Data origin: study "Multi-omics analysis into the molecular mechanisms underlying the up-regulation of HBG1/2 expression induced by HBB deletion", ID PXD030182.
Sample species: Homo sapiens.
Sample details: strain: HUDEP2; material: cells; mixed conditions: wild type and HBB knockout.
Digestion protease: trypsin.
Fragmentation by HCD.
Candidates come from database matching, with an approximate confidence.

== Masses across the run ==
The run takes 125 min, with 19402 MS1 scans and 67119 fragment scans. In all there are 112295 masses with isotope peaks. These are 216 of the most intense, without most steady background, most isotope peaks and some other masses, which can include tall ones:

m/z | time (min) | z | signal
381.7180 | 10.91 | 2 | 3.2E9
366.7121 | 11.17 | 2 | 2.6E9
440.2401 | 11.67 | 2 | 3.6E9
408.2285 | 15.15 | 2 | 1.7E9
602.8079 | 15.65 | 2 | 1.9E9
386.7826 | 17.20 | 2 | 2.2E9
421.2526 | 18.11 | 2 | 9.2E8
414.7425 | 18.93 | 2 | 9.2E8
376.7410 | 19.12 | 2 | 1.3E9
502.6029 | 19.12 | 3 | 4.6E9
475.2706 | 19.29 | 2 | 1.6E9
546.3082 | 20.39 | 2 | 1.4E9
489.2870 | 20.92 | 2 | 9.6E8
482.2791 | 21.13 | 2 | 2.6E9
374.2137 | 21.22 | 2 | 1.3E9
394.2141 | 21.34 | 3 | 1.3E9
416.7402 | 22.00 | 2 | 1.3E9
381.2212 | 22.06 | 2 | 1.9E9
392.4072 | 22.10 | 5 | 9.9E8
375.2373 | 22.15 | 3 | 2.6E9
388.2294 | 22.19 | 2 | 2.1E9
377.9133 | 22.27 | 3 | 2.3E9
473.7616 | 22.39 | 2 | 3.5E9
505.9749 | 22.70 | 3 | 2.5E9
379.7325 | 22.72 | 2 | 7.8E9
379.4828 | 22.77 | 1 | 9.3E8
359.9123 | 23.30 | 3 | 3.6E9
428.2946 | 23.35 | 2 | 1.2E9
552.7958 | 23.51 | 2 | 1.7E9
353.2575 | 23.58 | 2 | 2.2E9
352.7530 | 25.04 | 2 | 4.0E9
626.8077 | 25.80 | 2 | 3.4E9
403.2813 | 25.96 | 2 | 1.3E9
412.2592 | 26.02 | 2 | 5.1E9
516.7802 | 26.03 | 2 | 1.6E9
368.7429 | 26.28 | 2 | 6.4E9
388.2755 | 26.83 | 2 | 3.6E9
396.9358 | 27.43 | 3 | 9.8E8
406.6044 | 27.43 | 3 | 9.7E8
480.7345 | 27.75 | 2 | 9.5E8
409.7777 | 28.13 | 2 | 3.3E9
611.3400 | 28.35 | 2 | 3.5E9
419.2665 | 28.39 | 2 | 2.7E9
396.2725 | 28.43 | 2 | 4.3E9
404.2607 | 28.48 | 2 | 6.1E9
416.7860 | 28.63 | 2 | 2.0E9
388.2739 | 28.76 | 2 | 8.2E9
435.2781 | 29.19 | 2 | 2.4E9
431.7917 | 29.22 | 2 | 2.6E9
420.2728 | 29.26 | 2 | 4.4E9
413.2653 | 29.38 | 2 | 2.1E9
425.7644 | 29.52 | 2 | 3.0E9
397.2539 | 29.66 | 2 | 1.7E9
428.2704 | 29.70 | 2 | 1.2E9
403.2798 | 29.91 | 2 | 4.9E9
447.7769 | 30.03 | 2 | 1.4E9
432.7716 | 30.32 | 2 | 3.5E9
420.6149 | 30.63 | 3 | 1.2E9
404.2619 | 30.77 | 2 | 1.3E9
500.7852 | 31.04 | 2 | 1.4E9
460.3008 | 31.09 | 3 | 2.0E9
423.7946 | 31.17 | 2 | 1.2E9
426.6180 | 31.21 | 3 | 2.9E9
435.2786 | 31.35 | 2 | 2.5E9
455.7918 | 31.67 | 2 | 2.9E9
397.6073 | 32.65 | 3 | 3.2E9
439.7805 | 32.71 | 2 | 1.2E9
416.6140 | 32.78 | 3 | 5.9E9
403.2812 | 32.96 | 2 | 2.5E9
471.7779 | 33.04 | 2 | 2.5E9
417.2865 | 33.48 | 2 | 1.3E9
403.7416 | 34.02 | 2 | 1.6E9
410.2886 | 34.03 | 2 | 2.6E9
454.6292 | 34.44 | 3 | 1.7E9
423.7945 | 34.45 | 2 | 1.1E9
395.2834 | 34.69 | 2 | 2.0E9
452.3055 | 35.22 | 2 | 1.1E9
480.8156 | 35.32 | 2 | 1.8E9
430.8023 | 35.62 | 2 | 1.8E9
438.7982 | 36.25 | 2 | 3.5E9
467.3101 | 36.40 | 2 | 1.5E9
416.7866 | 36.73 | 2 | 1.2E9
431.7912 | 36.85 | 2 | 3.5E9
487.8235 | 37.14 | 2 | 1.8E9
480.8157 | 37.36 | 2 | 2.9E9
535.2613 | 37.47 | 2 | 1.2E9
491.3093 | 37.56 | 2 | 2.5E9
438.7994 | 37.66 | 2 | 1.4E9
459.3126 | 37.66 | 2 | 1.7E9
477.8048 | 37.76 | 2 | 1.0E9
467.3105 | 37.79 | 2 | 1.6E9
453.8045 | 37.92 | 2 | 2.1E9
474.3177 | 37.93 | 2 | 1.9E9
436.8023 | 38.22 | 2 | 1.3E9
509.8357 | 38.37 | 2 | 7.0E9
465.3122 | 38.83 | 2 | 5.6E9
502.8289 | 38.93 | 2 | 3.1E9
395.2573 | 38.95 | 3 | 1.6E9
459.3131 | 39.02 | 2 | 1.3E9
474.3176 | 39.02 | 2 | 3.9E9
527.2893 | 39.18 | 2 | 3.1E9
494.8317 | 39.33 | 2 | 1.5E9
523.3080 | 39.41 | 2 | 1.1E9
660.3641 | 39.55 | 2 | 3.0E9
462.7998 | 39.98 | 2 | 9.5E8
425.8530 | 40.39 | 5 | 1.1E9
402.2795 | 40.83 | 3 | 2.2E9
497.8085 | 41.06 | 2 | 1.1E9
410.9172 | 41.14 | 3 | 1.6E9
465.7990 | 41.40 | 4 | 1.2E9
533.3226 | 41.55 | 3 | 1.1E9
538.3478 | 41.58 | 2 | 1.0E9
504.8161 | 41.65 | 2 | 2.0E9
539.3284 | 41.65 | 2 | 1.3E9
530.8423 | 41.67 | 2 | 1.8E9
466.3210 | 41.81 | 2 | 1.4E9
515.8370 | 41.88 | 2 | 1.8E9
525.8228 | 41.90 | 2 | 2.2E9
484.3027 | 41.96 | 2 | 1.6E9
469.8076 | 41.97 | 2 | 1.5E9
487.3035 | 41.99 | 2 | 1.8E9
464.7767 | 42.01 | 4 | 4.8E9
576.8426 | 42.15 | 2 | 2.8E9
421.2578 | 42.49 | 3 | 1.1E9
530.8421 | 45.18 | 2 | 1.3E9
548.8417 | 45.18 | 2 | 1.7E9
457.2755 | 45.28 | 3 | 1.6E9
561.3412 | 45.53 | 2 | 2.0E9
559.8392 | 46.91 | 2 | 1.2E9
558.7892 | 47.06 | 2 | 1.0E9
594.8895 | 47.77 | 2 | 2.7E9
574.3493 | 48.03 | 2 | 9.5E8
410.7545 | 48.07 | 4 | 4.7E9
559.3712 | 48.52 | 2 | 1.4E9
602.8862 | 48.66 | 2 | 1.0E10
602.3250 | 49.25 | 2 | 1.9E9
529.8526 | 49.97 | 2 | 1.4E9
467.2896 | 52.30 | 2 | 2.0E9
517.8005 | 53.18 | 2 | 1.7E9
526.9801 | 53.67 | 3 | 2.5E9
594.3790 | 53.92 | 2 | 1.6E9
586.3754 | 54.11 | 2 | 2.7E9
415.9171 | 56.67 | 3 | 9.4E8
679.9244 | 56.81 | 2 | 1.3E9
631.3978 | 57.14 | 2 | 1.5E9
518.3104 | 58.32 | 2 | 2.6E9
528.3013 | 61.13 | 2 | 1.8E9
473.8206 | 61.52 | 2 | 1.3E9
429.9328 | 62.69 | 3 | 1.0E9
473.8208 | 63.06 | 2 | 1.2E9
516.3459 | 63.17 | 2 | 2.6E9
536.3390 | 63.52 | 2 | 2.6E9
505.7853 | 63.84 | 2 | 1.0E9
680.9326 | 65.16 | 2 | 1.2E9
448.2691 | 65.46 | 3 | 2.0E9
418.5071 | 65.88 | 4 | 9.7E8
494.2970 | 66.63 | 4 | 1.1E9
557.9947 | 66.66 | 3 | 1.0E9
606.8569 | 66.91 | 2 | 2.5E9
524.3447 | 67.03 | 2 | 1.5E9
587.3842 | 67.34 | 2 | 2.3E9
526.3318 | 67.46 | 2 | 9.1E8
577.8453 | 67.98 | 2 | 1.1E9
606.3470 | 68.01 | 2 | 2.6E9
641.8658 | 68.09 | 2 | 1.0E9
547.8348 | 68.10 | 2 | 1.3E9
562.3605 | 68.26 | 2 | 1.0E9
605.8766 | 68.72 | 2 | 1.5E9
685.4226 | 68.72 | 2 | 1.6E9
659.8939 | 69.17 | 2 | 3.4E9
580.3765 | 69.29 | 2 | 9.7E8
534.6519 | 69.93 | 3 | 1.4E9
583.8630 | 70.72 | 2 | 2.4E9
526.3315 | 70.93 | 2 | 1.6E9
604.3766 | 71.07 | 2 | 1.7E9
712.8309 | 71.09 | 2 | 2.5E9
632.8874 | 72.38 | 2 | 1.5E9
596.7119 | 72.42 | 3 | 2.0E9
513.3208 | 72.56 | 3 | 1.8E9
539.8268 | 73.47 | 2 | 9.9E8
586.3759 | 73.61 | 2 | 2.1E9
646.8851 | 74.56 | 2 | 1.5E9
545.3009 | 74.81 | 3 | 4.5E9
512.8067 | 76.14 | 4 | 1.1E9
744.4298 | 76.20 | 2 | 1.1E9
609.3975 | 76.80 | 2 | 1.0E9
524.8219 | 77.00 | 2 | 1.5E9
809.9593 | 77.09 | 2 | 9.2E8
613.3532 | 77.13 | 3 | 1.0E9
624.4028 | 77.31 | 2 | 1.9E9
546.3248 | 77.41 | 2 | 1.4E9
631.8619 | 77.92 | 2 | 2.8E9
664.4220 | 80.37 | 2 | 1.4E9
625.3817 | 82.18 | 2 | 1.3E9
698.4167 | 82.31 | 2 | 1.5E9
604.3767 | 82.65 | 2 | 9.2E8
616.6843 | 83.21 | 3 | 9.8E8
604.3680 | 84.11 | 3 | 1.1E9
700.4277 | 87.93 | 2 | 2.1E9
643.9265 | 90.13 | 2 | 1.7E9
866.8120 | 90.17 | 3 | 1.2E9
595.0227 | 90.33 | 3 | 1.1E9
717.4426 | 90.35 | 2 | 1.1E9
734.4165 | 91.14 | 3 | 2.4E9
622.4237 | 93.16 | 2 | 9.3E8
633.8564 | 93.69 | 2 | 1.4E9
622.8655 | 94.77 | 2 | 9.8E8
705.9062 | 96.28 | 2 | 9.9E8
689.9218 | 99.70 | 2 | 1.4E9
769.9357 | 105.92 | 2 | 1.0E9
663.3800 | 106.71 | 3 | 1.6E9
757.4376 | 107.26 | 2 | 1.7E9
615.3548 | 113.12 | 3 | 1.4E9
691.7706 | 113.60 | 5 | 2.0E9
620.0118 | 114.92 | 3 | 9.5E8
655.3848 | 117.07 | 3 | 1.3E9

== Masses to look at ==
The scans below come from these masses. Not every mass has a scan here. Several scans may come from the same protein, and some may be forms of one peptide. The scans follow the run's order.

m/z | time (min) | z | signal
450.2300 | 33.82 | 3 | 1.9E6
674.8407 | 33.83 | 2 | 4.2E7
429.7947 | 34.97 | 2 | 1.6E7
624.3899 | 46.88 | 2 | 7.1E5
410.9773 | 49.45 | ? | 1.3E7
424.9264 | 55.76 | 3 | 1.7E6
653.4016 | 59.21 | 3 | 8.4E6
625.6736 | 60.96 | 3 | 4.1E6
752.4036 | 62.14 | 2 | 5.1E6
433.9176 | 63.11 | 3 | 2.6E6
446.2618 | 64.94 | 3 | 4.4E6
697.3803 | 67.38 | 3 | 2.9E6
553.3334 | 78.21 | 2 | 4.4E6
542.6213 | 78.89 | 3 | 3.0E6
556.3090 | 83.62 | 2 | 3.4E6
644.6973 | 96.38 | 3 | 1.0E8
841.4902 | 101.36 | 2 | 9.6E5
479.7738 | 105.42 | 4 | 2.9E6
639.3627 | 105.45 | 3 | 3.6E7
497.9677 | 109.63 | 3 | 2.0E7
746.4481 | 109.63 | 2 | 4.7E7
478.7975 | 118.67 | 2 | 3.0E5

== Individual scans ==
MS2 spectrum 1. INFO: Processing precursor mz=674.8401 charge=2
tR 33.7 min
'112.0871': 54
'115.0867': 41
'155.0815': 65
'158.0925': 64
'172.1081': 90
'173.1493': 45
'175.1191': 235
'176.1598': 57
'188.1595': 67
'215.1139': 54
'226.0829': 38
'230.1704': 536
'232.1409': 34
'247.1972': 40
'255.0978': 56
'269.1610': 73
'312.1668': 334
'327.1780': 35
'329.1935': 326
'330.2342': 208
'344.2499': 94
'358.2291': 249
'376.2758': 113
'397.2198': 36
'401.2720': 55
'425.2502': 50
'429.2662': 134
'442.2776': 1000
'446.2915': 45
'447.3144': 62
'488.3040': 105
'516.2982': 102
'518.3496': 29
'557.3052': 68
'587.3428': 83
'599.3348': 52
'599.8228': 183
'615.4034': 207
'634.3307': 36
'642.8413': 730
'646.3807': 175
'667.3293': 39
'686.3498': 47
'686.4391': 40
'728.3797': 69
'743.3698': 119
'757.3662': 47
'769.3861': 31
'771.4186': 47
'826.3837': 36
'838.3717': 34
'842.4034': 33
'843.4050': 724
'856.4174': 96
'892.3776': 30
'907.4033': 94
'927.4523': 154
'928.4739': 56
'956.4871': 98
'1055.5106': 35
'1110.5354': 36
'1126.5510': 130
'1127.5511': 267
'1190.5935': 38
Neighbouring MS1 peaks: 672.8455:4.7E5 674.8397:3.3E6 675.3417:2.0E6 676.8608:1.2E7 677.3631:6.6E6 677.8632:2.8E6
Putative peptide: [+229.1629]-QASM[+15.9949]EDIPGR
Confidence: very strong
Peak identities:
- y4, 442.28
- precursor-CH4SO^2, 642.84
- b6-CH4SO, 843.41
- whole tag, 230.17
- y3-NH3, 312.17
- y3, 329.19
- b1, 358.23
- y1, 175.12
- a1, 330.23
- y9-CH4SO, 927.45
- b2, 429.27
- a3, 488.30
- b3, 516.30
- b7-CH4SO, 956.49
- y8-CH4SO, 856.42
- b6, 907.40
- b5-CH4SO, 728.38
- y5, 557.31
- y1-NH3, 158.09
- a2, 401.27
- y2-NH3, 215.11
- immonium R-NH3, 112.09
- b4-CH4SO, 599.33
- y4-NH3, 425.25
- y6, 686.35
- y2, 232.14
- y7-CH4SO, 769.39

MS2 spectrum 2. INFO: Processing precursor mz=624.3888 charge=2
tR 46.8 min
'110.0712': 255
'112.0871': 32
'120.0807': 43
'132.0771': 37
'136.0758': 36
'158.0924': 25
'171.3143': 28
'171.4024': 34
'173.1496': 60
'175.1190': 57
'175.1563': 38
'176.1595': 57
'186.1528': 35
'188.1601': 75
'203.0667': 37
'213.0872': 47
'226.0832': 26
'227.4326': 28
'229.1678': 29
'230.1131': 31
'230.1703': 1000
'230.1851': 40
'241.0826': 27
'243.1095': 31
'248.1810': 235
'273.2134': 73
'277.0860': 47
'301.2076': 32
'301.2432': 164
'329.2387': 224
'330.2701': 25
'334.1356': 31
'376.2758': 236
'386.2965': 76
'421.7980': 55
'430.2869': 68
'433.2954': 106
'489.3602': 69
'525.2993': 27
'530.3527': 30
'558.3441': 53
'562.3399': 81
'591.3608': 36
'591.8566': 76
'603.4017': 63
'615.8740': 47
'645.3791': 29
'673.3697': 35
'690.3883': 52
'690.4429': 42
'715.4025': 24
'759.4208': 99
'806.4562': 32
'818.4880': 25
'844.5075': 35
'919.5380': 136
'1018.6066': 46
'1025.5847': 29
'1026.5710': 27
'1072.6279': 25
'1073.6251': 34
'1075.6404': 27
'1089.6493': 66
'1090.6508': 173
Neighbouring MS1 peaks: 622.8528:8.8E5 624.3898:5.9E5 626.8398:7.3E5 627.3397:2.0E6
Putative peptide: [+229.1629]-VTQSNLK[+229.1629]
Confidence: very strong
Peak identities:
- whole tag, 230.17
- y1, 376.28
- b1, 329.24
- a1, 301.24
- y6, 919.54
- b5, 759.42
- y2, 489.36
- b2, 430.29
- y3, 603.40
- b3, 558.34
- precursor-NH3^2, 615.87
- y4, 690.44
- a3, 530.35
- b4, 645.38
- y5, 818.49

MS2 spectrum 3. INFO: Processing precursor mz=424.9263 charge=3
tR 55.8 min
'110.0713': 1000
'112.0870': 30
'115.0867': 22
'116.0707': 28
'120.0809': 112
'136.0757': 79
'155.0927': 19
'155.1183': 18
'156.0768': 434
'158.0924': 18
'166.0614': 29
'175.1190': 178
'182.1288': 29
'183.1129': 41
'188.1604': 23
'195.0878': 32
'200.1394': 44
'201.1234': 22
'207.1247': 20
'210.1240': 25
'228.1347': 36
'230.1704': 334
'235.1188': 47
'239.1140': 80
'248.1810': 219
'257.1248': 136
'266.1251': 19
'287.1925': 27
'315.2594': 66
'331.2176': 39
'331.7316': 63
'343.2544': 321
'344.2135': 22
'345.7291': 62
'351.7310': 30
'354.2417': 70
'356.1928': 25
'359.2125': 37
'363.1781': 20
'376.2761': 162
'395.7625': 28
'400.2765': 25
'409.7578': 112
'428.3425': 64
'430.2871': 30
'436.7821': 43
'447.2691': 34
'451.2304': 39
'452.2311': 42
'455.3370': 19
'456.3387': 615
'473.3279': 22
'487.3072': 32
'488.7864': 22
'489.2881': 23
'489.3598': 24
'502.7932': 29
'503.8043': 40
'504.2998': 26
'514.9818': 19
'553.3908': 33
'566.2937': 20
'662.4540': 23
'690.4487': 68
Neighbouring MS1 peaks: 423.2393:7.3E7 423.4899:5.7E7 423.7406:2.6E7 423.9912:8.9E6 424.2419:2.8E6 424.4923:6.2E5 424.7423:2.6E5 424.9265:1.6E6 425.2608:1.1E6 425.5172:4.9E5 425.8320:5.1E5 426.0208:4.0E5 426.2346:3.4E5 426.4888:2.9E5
Putative peptide: [+229.1629]-LIPHQVVTH
Confidence: very strong
Peak identities:
- immonium H, 110.07
- b2, 456.34
- y1, 156.08
- whole tag, 230.17
- b1, 343.25
- y2, 257.12
- b5^2, 409.76
- y2-H2O, 239.11
- b4, 690.45
- a1, 315.26
- a2, 428.34
- b4^2, 345.73
- internal-PH, 235.12
- internal-VT-H2O, 183.11
- y4^2, 228.13
- b3, 553.39
- y3, 356.19
- a4, 662.45
- internal-VT, 201.12
- internal-PHQ, 363.18
- internal-PH-CO, 207.12
- y5-NH3, 566.29
- internal-HQ, 266.13

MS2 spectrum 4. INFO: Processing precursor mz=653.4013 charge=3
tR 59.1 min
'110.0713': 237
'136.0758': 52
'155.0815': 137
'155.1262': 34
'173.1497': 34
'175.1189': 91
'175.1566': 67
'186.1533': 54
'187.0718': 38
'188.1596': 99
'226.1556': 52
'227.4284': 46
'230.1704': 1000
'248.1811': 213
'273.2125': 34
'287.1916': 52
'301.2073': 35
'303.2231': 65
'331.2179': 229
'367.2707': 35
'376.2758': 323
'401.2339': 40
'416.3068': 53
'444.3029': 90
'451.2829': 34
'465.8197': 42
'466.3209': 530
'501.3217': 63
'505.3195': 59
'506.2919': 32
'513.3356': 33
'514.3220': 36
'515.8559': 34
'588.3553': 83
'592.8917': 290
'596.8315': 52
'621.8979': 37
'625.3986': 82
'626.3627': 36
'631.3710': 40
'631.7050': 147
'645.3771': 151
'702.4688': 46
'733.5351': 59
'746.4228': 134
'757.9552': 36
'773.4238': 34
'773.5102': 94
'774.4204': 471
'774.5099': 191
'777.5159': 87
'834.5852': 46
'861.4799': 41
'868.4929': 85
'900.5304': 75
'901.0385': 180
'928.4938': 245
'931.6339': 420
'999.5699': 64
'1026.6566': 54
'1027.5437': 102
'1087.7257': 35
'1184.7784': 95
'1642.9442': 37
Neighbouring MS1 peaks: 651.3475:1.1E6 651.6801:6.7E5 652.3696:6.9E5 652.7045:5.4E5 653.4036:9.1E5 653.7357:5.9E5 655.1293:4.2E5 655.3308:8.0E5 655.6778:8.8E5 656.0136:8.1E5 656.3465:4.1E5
Putative peptide: [+229.1629]-TIGSGEPGVPTK[+229.1629]K[+229.1629]
Confidence: very strong
Peak identities:
- whole tag, 230.17
- y4^2, 466.32
- b6, 774.42
- y4, 931.63
- y1, 376.28
- y7^2, 592.89
- b8, 928.49
- b1, 331.22
- b5, 645.38
- internal-PG, 155.08
- a6, 746.42
- y7, 1184.78
- b2, 444.30
- b4, 588.36
- a1, 303.22
- b3, 501.32
- y2, 733.54
- a2, 416.31
- y3, 834.59
- internal-GE, 187.07
- y11^2, 757.96
- y2^2, 367.27
- y6, 1087.73
- y5^2, 515.86

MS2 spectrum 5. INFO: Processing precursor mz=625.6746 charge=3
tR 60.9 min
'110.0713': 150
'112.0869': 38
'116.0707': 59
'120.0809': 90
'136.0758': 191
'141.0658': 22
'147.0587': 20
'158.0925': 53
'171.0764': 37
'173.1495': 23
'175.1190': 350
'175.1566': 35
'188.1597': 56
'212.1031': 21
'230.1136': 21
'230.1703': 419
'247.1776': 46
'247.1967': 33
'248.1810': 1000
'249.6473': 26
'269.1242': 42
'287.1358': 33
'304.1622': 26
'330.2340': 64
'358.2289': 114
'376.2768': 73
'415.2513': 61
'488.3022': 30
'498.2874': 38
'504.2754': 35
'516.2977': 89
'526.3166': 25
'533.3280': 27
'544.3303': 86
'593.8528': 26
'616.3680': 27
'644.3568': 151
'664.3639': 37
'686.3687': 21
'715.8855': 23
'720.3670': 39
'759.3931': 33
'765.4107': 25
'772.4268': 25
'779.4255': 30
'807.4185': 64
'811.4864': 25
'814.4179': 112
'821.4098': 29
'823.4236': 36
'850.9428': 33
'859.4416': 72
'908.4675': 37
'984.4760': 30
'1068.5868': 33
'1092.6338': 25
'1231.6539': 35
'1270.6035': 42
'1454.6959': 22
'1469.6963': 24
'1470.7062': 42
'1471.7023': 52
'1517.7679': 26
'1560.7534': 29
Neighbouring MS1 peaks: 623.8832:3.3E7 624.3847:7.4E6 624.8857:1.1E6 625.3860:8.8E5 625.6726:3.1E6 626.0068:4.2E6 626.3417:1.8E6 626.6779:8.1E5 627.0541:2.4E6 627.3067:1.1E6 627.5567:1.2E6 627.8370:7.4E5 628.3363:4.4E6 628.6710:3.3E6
Putative peptide: unassigned

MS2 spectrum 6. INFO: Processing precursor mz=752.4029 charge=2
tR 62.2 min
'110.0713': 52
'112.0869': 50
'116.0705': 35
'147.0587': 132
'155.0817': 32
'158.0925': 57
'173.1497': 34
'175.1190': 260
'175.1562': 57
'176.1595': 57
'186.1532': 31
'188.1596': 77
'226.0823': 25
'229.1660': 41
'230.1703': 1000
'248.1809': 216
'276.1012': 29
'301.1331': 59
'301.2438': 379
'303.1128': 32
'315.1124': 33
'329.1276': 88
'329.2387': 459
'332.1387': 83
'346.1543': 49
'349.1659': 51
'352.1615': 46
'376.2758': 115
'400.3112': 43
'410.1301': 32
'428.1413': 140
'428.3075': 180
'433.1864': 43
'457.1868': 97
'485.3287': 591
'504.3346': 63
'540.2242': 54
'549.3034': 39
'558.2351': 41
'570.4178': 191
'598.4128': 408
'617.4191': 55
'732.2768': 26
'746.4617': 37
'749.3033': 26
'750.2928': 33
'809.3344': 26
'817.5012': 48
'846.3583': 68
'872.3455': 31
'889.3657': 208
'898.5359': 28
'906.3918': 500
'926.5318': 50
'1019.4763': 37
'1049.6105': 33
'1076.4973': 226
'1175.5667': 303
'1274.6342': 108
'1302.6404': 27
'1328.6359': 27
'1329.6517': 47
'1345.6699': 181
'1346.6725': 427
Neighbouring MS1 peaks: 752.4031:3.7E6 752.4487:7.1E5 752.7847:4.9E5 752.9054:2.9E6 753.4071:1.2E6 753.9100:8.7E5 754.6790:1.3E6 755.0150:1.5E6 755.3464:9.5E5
Putative peptide: [+229.1629]-VVGIPGC[+71.0371]QTC[+71.0371]R
Confidence: strong
Peak identities:
- whole tag, 230.17
- b3, 485.33
- y7, 906.39
- b1, 329.24
- b4, 598.41
- a1, 301.24
- y10, 1175.57
- y1, 175.12
- y9, 1076.50
- y7-NH3, 889.37
- a4, 570.42
- b2, 428.31
- internal-PGC[+71.0371]Q, 457.19
- internal-PGC[+71.0371], 329.13
- y2-NH3, 332.14
- y1-NH3, 158.09
- y2, 349.17
- b7, 926.53
- immonium R-NH3, 112.09
- a2, 400.31
- y3-NH3, 433.19
- internal-PGC[+71.0371]QT, 558.24
- y8, 1019.48
- internal-PG, 155.08
- internal-C[+71.0371]Q, 303.11
- internal-TC[+71.0371], 276.10
- a7, 898.54
- y6, 809.33
- internal-PGC[+71.0371]QTC[+71.0371], 732.28

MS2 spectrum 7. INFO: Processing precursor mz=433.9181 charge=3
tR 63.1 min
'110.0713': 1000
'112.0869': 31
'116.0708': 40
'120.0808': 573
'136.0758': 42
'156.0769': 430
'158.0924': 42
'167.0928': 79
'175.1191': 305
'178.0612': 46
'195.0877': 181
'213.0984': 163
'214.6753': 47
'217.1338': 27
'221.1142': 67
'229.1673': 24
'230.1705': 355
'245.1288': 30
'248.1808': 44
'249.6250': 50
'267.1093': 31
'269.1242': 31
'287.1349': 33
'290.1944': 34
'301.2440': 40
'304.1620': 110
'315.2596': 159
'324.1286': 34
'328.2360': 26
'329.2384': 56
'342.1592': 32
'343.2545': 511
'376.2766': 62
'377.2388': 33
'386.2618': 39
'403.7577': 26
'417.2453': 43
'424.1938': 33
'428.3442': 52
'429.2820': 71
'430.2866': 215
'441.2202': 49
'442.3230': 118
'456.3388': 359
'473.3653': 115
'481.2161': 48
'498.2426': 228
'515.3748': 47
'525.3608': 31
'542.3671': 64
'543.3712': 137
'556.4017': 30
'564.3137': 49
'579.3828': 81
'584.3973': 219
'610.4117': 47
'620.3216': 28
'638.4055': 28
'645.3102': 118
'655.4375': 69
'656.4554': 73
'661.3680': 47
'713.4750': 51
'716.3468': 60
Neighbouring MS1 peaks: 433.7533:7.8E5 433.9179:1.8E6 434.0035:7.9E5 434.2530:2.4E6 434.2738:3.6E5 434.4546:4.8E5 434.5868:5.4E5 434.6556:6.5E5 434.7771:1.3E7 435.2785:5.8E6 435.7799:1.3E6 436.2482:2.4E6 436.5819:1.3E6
Putative peptide: [+229.1629]-LIQAFGHER
Confidence: very strong
Peak identities:
- immonium H, 110.07
- immonium F, 120.08
- b1, 343.25
- b2, 456.34
- whole tag, 230.17
- y1, 175.12
- y4, 498.24
- b3, 584.40
- internal-GH, 195.09
- a1, 315.26
- y5, 645.31
- y2, 304.16
- internal-GH-CO, 167.09
- b4, 655.44
- y3^2, 221.11
- y6, 716.35
- a2, 428.34
- y4^2, 249.63
- y3, 441.22
- y4-NH3, 481.22
- y1-NH3, 158.09
- internal-GHE, 324.13
- y2-NH3, 287.13
- y3-NH3, 424.19
- internal-FGH, 342.16
- immonium R-NH3, 112.09
- internal-HE, 267.11
- a3, 556.40
- b4-NH3, 638.41

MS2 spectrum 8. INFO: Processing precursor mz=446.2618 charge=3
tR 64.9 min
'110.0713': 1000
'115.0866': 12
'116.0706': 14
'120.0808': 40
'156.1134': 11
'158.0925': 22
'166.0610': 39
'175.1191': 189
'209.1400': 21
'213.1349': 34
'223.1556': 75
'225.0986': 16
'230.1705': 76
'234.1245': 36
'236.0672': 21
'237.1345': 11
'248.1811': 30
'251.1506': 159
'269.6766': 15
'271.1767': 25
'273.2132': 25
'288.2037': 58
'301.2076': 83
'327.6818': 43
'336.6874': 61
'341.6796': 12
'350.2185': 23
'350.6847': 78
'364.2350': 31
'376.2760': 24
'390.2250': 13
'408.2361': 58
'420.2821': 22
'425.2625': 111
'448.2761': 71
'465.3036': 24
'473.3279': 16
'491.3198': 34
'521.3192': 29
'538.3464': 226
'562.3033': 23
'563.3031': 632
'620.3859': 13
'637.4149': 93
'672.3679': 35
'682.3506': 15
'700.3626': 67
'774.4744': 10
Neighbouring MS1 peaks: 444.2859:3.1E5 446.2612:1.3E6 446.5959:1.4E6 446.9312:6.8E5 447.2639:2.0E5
Putative peptide: [+229.1629]-AFDHVLHLR
Confidence: very strong
Peak identities:
- immonium H, 110.07
- b3, 563.30
- y4, 538.35
- y1, 175.12
- internal-LH, 251.15
- y3, 425.26
- y5, 637.41
- b1, 301.21
- b4^2, 350.68
- whole tag, 230.17
- internal-LH-CO, 223.16
- b2, 448.28
- b4, 700.36
- y3-NH3, 408.24
- y2, 288.20
- immonium F, 120.08
- a4, 672.37
- y3^2, 213.13
- internal-LHL, 364.24
- y4-NH3, 521.32
- y2-NH3, 271.18
- a1, 273.21
- internal-HVL, 350.22
- a2, 420.28
- y1-NH3, 158.09
- internal-HV-CO, 209.14
- y4^2, 269.68
- b4-H2O, 682.35
- y5-NH3, 620.39
- b4-H2O^2, 341.68
- internal-HV, 237.13
- y6, 774.47

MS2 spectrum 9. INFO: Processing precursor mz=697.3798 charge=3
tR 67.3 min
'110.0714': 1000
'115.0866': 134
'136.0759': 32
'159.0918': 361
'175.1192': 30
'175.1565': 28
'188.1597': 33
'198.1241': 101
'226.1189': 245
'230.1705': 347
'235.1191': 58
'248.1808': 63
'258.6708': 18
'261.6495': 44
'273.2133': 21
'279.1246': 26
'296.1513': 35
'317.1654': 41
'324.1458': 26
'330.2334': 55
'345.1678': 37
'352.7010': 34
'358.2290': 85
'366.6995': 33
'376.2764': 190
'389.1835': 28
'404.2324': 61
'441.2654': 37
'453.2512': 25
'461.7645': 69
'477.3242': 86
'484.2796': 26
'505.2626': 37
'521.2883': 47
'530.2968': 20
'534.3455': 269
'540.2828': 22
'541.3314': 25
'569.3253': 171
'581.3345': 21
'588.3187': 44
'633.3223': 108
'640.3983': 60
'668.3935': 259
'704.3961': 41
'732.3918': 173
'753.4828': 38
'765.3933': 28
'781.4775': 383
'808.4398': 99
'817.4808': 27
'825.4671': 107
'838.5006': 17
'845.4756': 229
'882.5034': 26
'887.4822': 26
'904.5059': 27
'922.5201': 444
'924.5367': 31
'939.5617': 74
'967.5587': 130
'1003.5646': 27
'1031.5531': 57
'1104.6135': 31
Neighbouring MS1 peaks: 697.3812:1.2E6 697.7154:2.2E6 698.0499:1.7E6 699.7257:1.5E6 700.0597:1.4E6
Putative peptide: [+229.1629]-QM[+15.9949]QVLWHPQYGTK[+229.1629]
Confidence: very strong
Peak identities:
- immonium H, 110.07
- y6, 922.52
- b5-CH4SO, 781.48
- immonium W, 159.09
- whole tag, 230.17
- y3, 534.35
- b4-CH4SO, 668.39
- internal-PQ, 226.12
- b5, 845.48
- y1, 376.28
- b4, 732.39
- b3-CH4SO, 569.33
- b6-CH4SO, 967.56
- b3, 633.32
- y5, 825.47
- internal-PQ-CO, 198.12
- y5-NH3, 808.44
- y2, 477.32
- b1, 358.23
- y6^2, 461.76
- y5-H2O^2, 404.23
- internal-HP, 235.12
- b6, 1031.55
- a1, 330.23
- y7-H2O^2, 521.29
- a4, 704.40
- b2-CH4SO, 441.27
- b2, 505.26
- internal-WH-CO, 296.15
- immonium Y, 136.08
- b7-CH4SO, 1104.61
- internal-PQY, 389.18
- y6-H2O, 904.51
- a5, 817.48
- a6, 1003.56
- internal-WH, 324.15
- y6-NH3^2, 453.25
- y7^2, 530.30
- y3-H2O^2, 258.67

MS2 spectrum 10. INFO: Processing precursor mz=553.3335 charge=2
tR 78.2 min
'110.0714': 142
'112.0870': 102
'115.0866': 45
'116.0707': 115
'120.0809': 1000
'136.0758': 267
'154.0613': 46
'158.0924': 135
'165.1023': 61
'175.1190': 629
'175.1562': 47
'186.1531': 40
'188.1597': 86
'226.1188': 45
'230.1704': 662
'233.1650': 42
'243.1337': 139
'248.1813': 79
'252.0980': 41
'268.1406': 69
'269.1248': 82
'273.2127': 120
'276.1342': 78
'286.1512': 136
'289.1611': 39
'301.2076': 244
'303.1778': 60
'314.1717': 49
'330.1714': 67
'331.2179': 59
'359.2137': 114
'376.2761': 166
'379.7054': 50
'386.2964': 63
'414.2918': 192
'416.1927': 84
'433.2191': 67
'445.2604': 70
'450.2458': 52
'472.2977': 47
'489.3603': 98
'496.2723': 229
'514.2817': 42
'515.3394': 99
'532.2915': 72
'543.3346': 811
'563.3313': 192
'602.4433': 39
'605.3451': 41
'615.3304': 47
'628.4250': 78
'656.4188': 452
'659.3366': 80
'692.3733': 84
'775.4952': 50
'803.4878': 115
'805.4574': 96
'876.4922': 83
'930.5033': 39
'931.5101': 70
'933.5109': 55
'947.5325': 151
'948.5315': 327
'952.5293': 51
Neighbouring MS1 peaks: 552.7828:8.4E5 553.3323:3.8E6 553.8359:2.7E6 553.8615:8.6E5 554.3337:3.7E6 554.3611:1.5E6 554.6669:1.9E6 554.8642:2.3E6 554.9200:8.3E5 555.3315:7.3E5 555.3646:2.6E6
Putative peptide: [+229.1629]-AIELFQR
Confidence: very strong
Peak identities:
- immonium F, 120.08
- b3, 543.33
- whole tag, 230.17
- y1, 175.12
- b4, 656.42
- b1, 301.21
- y4, 563.33
- b2, 414.29
- internal-IE, 243.13
- y2-NH3, 286.15
- y1-NH3, 158.09
- a1, 273.21
- b5, 803.49
- immonium R-NH3, 112.09
- a3, 515.34
- y6, 805.46
- y5, 692.37
- a4, 628.43
- internal-FQ, 276.13
- y3-NH3, 433.22
- a2, 386.30
- y2, 303.18
- y3, 450.25
- a5, 775.50

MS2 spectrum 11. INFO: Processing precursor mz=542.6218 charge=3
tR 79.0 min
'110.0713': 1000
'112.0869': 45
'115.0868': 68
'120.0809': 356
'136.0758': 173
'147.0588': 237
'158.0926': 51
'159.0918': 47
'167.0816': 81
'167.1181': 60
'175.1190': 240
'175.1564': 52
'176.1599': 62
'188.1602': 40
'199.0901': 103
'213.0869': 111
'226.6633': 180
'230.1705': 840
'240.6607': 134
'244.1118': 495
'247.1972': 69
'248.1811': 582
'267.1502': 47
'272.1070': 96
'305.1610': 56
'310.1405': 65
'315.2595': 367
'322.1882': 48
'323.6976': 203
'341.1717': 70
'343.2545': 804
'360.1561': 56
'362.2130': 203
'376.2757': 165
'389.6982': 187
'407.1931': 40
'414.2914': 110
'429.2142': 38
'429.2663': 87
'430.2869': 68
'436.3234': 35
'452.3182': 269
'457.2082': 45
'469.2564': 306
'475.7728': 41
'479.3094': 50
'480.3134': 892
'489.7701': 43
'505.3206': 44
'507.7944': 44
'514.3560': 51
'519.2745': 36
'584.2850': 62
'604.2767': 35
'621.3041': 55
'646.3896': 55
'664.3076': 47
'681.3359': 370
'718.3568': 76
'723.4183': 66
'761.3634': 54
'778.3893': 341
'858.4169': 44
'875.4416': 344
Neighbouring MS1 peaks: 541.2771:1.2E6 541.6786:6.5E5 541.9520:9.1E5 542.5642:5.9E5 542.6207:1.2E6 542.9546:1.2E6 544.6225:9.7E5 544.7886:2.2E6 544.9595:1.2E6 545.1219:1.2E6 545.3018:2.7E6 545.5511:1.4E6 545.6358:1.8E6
Putative peptide: [+229.1629]-LHPC[+71.0371]PPPDFFR
Confidence: strong
Peak identities:
- immonium H, 110.07
- b2, 480.31
- whole tag, 230.17
- b1, 343.25
- internal-PC[+71.0371]-CO, 244.11
- y5, 681.34
- a1, 315.26
- immonium F, 120.08
- y7, 875.44
- y6, 778.39
- y3, 469.26
- a2, 452.32
- y1, 175.12
- y6^2, 389.70
- b2^2, 240.66
- internal-PD, 213.09
- internal-PC[+71.0371], 272.11
- y5^2, 341.17
- internal-PPD, 310.14
- y4, 584.29
- y2-NH3, 305.16
- internal-PDF, 360.16
- y6-NH3, 761.36
- y1-NH3, 158.09
- y2, 322.19
- y5-NH3, 664.31
- internal-PPDF, 457.21
- immonium R-NH3, 112.09
- y7-NH3, 858.42
- internal-PPPD, 407.19
- internal-PPDFF, 604.28

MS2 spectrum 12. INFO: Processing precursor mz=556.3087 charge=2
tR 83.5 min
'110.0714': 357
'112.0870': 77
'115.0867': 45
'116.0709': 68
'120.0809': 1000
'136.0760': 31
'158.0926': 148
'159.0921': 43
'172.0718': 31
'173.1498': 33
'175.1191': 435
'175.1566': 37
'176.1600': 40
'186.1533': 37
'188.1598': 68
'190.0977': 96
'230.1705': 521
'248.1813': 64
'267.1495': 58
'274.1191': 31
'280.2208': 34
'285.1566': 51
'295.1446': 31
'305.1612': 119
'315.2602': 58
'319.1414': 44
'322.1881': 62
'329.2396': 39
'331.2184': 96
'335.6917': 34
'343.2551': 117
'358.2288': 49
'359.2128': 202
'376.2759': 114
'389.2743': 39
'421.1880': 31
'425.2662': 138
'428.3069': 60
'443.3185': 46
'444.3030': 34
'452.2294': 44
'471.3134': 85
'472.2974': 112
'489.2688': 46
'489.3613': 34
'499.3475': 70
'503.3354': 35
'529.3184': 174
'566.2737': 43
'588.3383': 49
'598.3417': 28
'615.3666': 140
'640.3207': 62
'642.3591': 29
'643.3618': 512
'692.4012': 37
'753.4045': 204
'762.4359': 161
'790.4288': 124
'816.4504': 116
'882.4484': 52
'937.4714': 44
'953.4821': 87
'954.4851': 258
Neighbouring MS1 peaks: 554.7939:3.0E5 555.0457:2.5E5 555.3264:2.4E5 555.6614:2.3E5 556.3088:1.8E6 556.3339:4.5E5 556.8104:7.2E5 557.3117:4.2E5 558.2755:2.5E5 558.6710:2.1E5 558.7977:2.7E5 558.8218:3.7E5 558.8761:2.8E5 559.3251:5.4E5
Putative peptide: [+229.1629]-ELGNFFR
Confidence: very strong
Peak identities:
- immonium F, 120.08
- whole tag, 230.17
- b4, 643.36
- y1, 175.12
- y6, 753.40
- b1, 359.21
- b3, 529.32
- a5, 762.44
- y1-NH3, 158.09
- a4, 615.37
- b5, 790.43
- y2-NH3, 305.16
- b2, 472.30
- a1, 331.22
- immonium R-NH3, 112.09
- y5, 640.32
- y2, 322.19
- internal-FF-CO, 267.15
- internal-LGN, 285.16
- internal-GNF, 319.14
- y3-NH3, 452.23
- y4-NH3, 566.27
- a2, 444.30
- internal-FF, 295.14
- internal-GN, 172.07

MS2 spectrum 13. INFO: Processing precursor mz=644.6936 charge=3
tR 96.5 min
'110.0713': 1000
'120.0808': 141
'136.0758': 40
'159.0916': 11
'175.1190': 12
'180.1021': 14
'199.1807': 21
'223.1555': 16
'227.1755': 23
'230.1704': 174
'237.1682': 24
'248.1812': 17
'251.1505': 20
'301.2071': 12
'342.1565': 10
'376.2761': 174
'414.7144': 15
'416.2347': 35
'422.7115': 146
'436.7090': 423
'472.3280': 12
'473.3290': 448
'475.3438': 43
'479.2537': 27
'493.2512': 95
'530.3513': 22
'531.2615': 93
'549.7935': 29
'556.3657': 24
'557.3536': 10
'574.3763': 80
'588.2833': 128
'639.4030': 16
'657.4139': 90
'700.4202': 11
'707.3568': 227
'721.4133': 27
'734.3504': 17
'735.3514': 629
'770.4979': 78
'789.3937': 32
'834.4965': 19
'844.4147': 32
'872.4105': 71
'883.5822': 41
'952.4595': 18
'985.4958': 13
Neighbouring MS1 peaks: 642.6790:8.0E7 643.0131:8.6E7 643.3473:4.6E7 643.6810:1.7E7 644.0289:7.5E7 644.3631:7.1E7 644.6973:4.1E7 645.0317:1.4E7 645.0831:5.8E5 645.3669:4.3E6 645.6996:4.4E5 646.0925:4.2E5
Putative peptide: [+229.1629]-ADDGFHLLLM[+15.9949]TPK[+229.1629]
Confidence: very strong
Peak identities:
- immonium H, 110.07
- b5, 735.35
- y2, 473.33
- b6^2, 436.71
- a5, 707.36
- y1, 376.28
- whole tag, 230.17
- immonium F, 120.08
- b4, 588.28
- b7^2, 493.25
- b3, 531.26
- y4-CH4SO, 657.41
- y3, 574.38
- y5-CH4SO, 770.50
- b6, 872.41
- y6-CH4SO, 883.58
- b2, 416.23
- a6, 844.41
- b8^2, 549.79
- y4, 721.41
- y2^2, 237.17
- y3-H2O, 556.37
- internal-LL, 227.18
- internal-LL-CO, 199.18
- internal-HL, 251.15
- y5, 834.50
- internal-HL-CO, 223.16
- b7, 985.50
- b1, 301.21
- internal-GFH, 342.16
- y3-NH3, 557.35

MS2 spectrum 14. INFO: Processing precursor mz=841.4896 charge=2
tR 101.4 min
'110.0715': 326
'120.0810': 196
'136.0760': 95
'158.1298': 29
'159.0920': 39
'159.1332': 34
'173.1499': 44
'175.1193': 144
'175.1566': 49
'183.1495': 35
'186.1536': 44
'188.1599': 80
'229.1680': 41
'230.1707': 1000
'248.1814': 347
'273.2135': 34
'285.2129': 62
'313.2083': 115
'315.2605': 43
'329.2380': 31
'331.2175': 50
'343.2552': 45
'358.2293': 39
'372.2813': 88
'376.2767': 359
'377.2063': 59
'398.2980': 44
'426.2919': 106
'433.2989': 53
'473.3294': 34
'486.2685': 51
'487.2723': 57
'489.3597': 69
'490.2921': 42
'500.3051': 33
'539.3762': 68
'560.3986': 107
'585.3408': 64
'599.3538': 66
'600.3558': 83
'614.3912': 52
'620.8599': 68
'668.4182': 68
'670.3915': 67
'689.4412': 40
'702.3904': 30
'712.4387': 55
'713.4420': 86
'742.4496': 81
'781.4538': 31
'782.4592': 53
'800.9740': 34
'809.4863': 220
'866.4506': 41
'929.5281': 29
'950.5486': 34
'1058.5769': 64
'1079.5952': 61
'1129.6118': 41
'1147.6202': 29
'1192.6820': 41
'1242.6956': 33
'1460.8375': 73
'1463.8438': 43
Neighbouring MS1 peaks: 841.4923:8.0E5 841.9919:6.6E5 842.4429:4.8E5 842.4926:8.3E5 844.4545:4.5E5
Putative peptide: [+229.1629]-M[+15.9949]IIENFEALK[+229.1629]
Confidence: strong
Peak identities:
- whole tag, 230.17
- y1, 376.28
- precursor-CH4SO^2, 809.49
- immonium F, 120.08
- y3, 560.40
- b2-CH4SO, 426.29
- y2, 489.36
- b4-CH4SO, 668.42
- b3-CH4SO, 539.38
- b7-CH4SO, 1058.58
- y7, 1079.60
- b1, 377.21
- b5-CH4SO, 782.46
- b2, 490.29
- b8-CH4SO, 1129.61
- y8, 1192.68
- y4, 689.44
- y6, 950.55
- b9-CH4SO, 1242.70
- b6-CH4SO, 929.53

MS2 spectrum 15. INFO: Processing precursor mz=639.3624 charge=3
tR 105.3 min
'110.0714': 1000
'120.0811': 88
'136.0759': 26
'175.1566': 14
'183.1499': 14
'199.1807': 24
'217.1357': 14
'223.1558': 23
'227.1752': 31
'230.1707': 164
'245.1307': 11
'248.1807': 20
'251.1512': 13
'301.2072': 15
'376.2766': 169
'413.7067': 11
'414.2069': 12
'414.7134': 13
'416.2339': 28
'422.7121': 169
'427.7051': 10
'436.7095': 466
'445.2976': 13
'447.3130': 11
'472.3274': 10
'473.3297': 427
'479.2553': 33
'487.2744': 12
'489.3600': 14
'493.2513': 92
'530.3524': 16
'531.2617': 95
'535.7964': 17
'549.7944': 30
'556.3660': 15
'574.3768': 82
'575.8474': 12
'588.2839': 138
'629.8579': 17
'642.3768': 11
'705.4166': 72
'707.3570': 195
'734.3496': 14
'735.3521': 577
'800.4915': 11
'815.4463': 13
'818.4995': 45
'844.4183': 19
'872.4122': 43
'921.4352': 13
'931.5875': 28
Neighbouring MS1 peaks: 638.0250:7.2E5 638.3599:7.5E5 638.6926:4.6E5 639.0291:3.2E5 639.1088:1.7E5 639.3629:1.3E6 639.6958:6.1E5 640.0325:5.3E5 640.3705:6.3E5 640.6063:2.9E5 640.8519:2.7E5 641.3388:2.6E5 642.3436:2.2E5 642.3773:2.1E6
Relative to scan 13, the neutral mass is about 15.99 Da lighter. The peaks in common include that scan's b5, b6, b6^2, b7^2, b8^2, y1, y2 and y3. Moved by the same mass: scan 13's y4 to 705.42, y5 to 818.50.
Putative peptide: [+229.1629]-ADDGFHLLLMTPK[+229.1629]
Confidence: very strong
Peak identities:
- immonium H, 110.07
- b5, 735.35
- b6^2, 436.71
- y2, 473.33
- a5, 707.36
- y1, 376.28
- whole tag, 230.17
- b4, 588.28
- b3, 531.26
- b7^2, 493.25
- immonium F, 120.08
- y3, 574.38
- y4, 705.42
- y5, 818.50
- b6, 872.41
- internal-LL, 227.18
- b8^2, 549.79
- y6, 931.59
- b2, 416.23
- internal-LL-CO, 199.18
- internal-HL-CO, 223.16
- a6, 844.42
- b1, 301.21
- y3-H2O, 556.37
- internal-LM-CO, 217.14
- internal-HL, 251.15
- y5-H2O, 800.49
- internal-LM, 245.13
- b6-H2O^2, 427.71

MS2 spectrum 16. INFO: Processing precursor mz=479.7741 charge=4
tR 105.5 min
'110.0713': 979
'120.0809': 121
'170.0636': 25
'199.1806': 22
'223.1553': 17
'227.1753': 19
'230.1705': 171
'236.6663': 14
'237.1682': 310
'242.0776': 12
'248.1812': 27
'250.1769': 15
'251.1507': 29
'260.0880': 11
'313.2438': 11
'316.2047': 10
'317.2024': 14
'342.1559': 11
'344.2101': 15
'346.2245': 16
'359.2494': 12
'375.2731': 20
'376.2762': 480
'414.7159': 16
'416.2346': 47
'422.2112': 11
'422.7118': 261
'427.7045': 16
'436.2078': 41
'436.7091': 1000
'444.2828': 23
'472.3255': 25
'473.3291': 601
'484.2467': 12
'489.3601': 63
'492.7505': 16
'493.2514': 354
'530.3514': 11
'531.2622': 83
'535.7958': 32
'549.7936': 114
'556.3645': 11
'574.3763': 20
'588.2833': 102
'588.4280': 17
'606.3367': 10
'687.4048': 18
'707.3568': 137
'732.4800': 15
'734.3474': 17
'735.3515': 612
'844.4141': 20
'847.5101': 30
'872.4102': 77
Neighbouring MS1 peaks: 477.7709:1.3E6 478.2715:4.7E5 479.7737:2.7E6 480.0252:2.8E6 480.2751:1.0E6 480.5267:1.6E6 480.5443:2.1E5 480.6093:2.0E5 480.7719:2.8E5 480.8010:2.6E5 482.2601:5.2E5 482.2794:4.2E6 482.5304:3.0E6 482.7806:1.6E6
The same neutral mass as scan 15, in a different charge state and at about the same time. Recurring here: scan 15's b5, b6, b6^2, b7^2, b8^2, y1, y2 and y3.
Putative peptide: [+229.1629]-ADDGFHLLLMTPK[+229.1629]
Confidence: very strong
Peak identities:
- b6^2, 436.71
- immonium H, 110.07
- b5, 735.35
- y2, 473.33
- y1, 376.28
- b7^2, 493.25
- y2^2, 237.17
- whole tag, 230.17
- a5, 707.36
- immonium F, 120.08
- b8^2, 549.79
- b4, 588.28
- b3, 531.26
- b6, 872.41
- b2, 416.23
- internal-HL, 251.15
- internal-LL-CO, 199.18
- a6, 844.41
- y3, 574.38
- internal-LL, 227.18
- y4-H2O, 687.40
- internal-HL-CO, 223.16
- b6-H2O^2, 427.70
- y4-H2O^2, 344.21
- y1-NH3, 359.25
- b7-H2O^2, 484.25
- y3-H2O, 556.36
- internal-GFH, 342.16
- b9^2, 606.34

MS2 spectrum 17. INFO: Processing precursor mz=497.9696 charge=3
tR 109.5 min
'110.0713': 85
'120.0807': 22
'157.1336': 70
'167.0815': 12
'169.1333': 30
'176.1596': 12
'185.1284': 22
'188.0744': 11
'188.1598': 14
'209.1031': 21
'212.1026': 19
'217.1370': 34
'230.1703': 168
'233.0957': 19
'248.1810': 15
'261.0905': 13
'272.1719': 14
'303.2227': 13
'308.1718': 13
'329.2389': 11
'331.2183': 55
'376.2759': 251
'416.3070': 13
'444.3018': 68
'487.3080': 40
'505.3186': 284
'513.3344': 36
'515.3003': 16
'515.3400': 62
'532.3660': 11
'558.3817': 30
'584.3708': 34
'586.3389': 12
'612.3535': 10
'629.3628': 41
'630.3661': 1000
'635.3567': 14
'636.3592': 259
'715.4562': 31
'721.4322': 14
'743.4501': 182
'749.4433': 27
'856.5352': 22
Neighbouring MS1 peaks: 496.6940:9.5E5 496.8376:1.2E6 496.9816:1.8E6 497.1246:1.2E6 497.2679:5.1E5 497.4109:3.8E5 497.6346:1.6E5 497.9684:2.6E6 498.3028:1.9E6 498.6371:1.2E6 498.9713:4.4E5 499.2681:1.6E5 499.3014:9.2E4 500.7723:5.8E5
Putative peptide: [+229.1629]-TLADIIMEK[+229.1629]
Confidence: very strong
Peak identities:
- b4, 630.37
- y2, 505.32
- y3, 636.36
- y1, 376.28
- b5, 743.45
- whole tag, 230.17
- internal-LA-CO, 157.13
- b2, 444.30
- b3, 515.34
- b1, 331.22
- y2-H2O, 487.31
- a5, 715.46
- y4, 749.44
- internal-LA, 185.13
- b6, 856.54
- internal-ME-CO, 233.10
- a2, 416.31
- internal-ME, 261.09
- a1, 303.22
- b4-H2O, 612.35

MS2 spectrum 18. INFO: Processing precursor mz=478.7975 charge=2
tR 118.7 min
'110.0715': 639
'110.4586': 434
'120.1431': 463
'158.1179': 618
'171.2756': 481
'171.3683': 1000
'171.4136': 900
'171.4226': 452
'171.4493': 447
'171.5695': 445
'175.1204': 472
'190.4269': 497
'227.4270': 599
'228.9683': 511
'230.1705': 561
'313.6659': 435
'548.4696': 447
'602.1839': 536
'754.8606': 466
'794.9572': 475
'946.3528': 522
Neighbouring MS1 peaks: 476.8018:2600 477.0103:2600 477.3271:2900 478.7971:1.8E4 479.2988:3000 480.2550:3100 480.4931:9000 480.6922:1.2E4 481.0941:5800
Putative peptide: no reliable match

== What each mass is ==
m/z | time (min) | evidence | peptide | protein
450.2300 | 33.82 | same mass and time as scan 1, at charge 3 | [+229.1629]-QASM[+15.9949]EDIPGR | LXN
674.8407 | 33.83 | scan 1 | [+229.1629]-QASM[+15.9949]EDIPGR | LXN
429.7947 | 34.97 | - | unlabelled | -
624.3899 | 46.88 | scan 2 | [+229.1629]-VTQSNLK[+229.1629] | ALMS1
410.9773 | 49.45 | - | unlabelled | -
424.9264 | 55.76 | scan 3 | [+229.1629]-LIPHQVVTH | NOL6
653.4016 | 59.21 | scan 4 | [+229.1629]-TIGSGEPGVPTK[+229.1629]K[+229.1629] | RBM26
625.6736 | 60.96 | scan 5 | unlabelled | -
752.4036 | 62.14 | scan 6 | [+229.1629]-VVGIPGC[+71.0371]QTC[+71.0371]R | PRG2
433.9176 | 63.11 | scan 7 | [+229.1629]-LIQAFGHER | ALMS1
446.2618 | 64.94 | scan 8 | [+229.1629]-AFDHVLHLR | NOL6
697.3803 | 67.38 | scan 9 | [+229.1629]-QM[+15.9949]QVLWHPQYGTK[+229.1629] | LXN
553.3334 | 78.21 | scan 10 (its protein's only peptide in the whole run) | [+229.1629]-AIELFQR | IFIT3 (rests on one peptide)
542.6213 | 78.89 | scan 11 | [+229.1629]-LHPC[+71.0371]PPPDFFR | NOL6
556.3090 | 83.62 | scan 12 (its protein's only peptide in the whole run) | [+229.1629]-ELGNFFR | OGG1 (rests on one peptide)
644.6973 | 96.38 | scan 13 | [+229.1629]-ADDGFHLLLM[+15.9949]TPK[+229.1629] | NOL6
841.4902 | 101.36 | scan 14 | [+229.1629]-M[+15.9949]IIENFEALK[+229.1629] | RBM26
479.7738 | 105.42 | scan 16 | [+229.1629]-ADDGFHLLLMTPK[+229.1629] | NOL6
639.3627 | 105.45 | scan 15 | [+229.1629]-ADDGFHLLLMTPK[+229.1629] | NOL6
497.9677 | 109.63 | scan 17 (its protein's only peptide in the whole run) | [+229.1629]-TLADIIMEK[+229.1629] | BYSL (rests on one peptide)
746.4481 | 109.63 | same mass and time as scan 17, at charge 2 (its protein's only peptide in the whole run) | [+229.1629]-TLADIIMEK[+229.1629] | BYSL (rests on one peptide)
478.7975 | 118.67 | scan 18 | unlabelled | -

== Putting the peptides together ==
- Scans 1 and 9: 2 peptides of Latexin (LXN, Q9BS40). These scans cover residues 39-48 and 196-208 of its 222 residues.
- Scans 2 and 7: 2 peptides of Centrosome-associated protein ALMS1 (ALMS1, Q8TCU4). These scans cover residues 488-494 and 3790-3798 of its 4168 residues.
- Scans 3, 8, 11, 13, 15 and 16: 4 peptides of Nucleolar protein 6 (NOL6, Q9H6R4). These scans cover residues 253-263, 452-464, 469-477 and 613-621 of its 1146 residues.
- Scans 4 and 14: 2 peptides of RNA-binding protein 26 (RBM26, Q5T8P6). These scans cover residues 5-14 and 493-505 of its 1007 residues.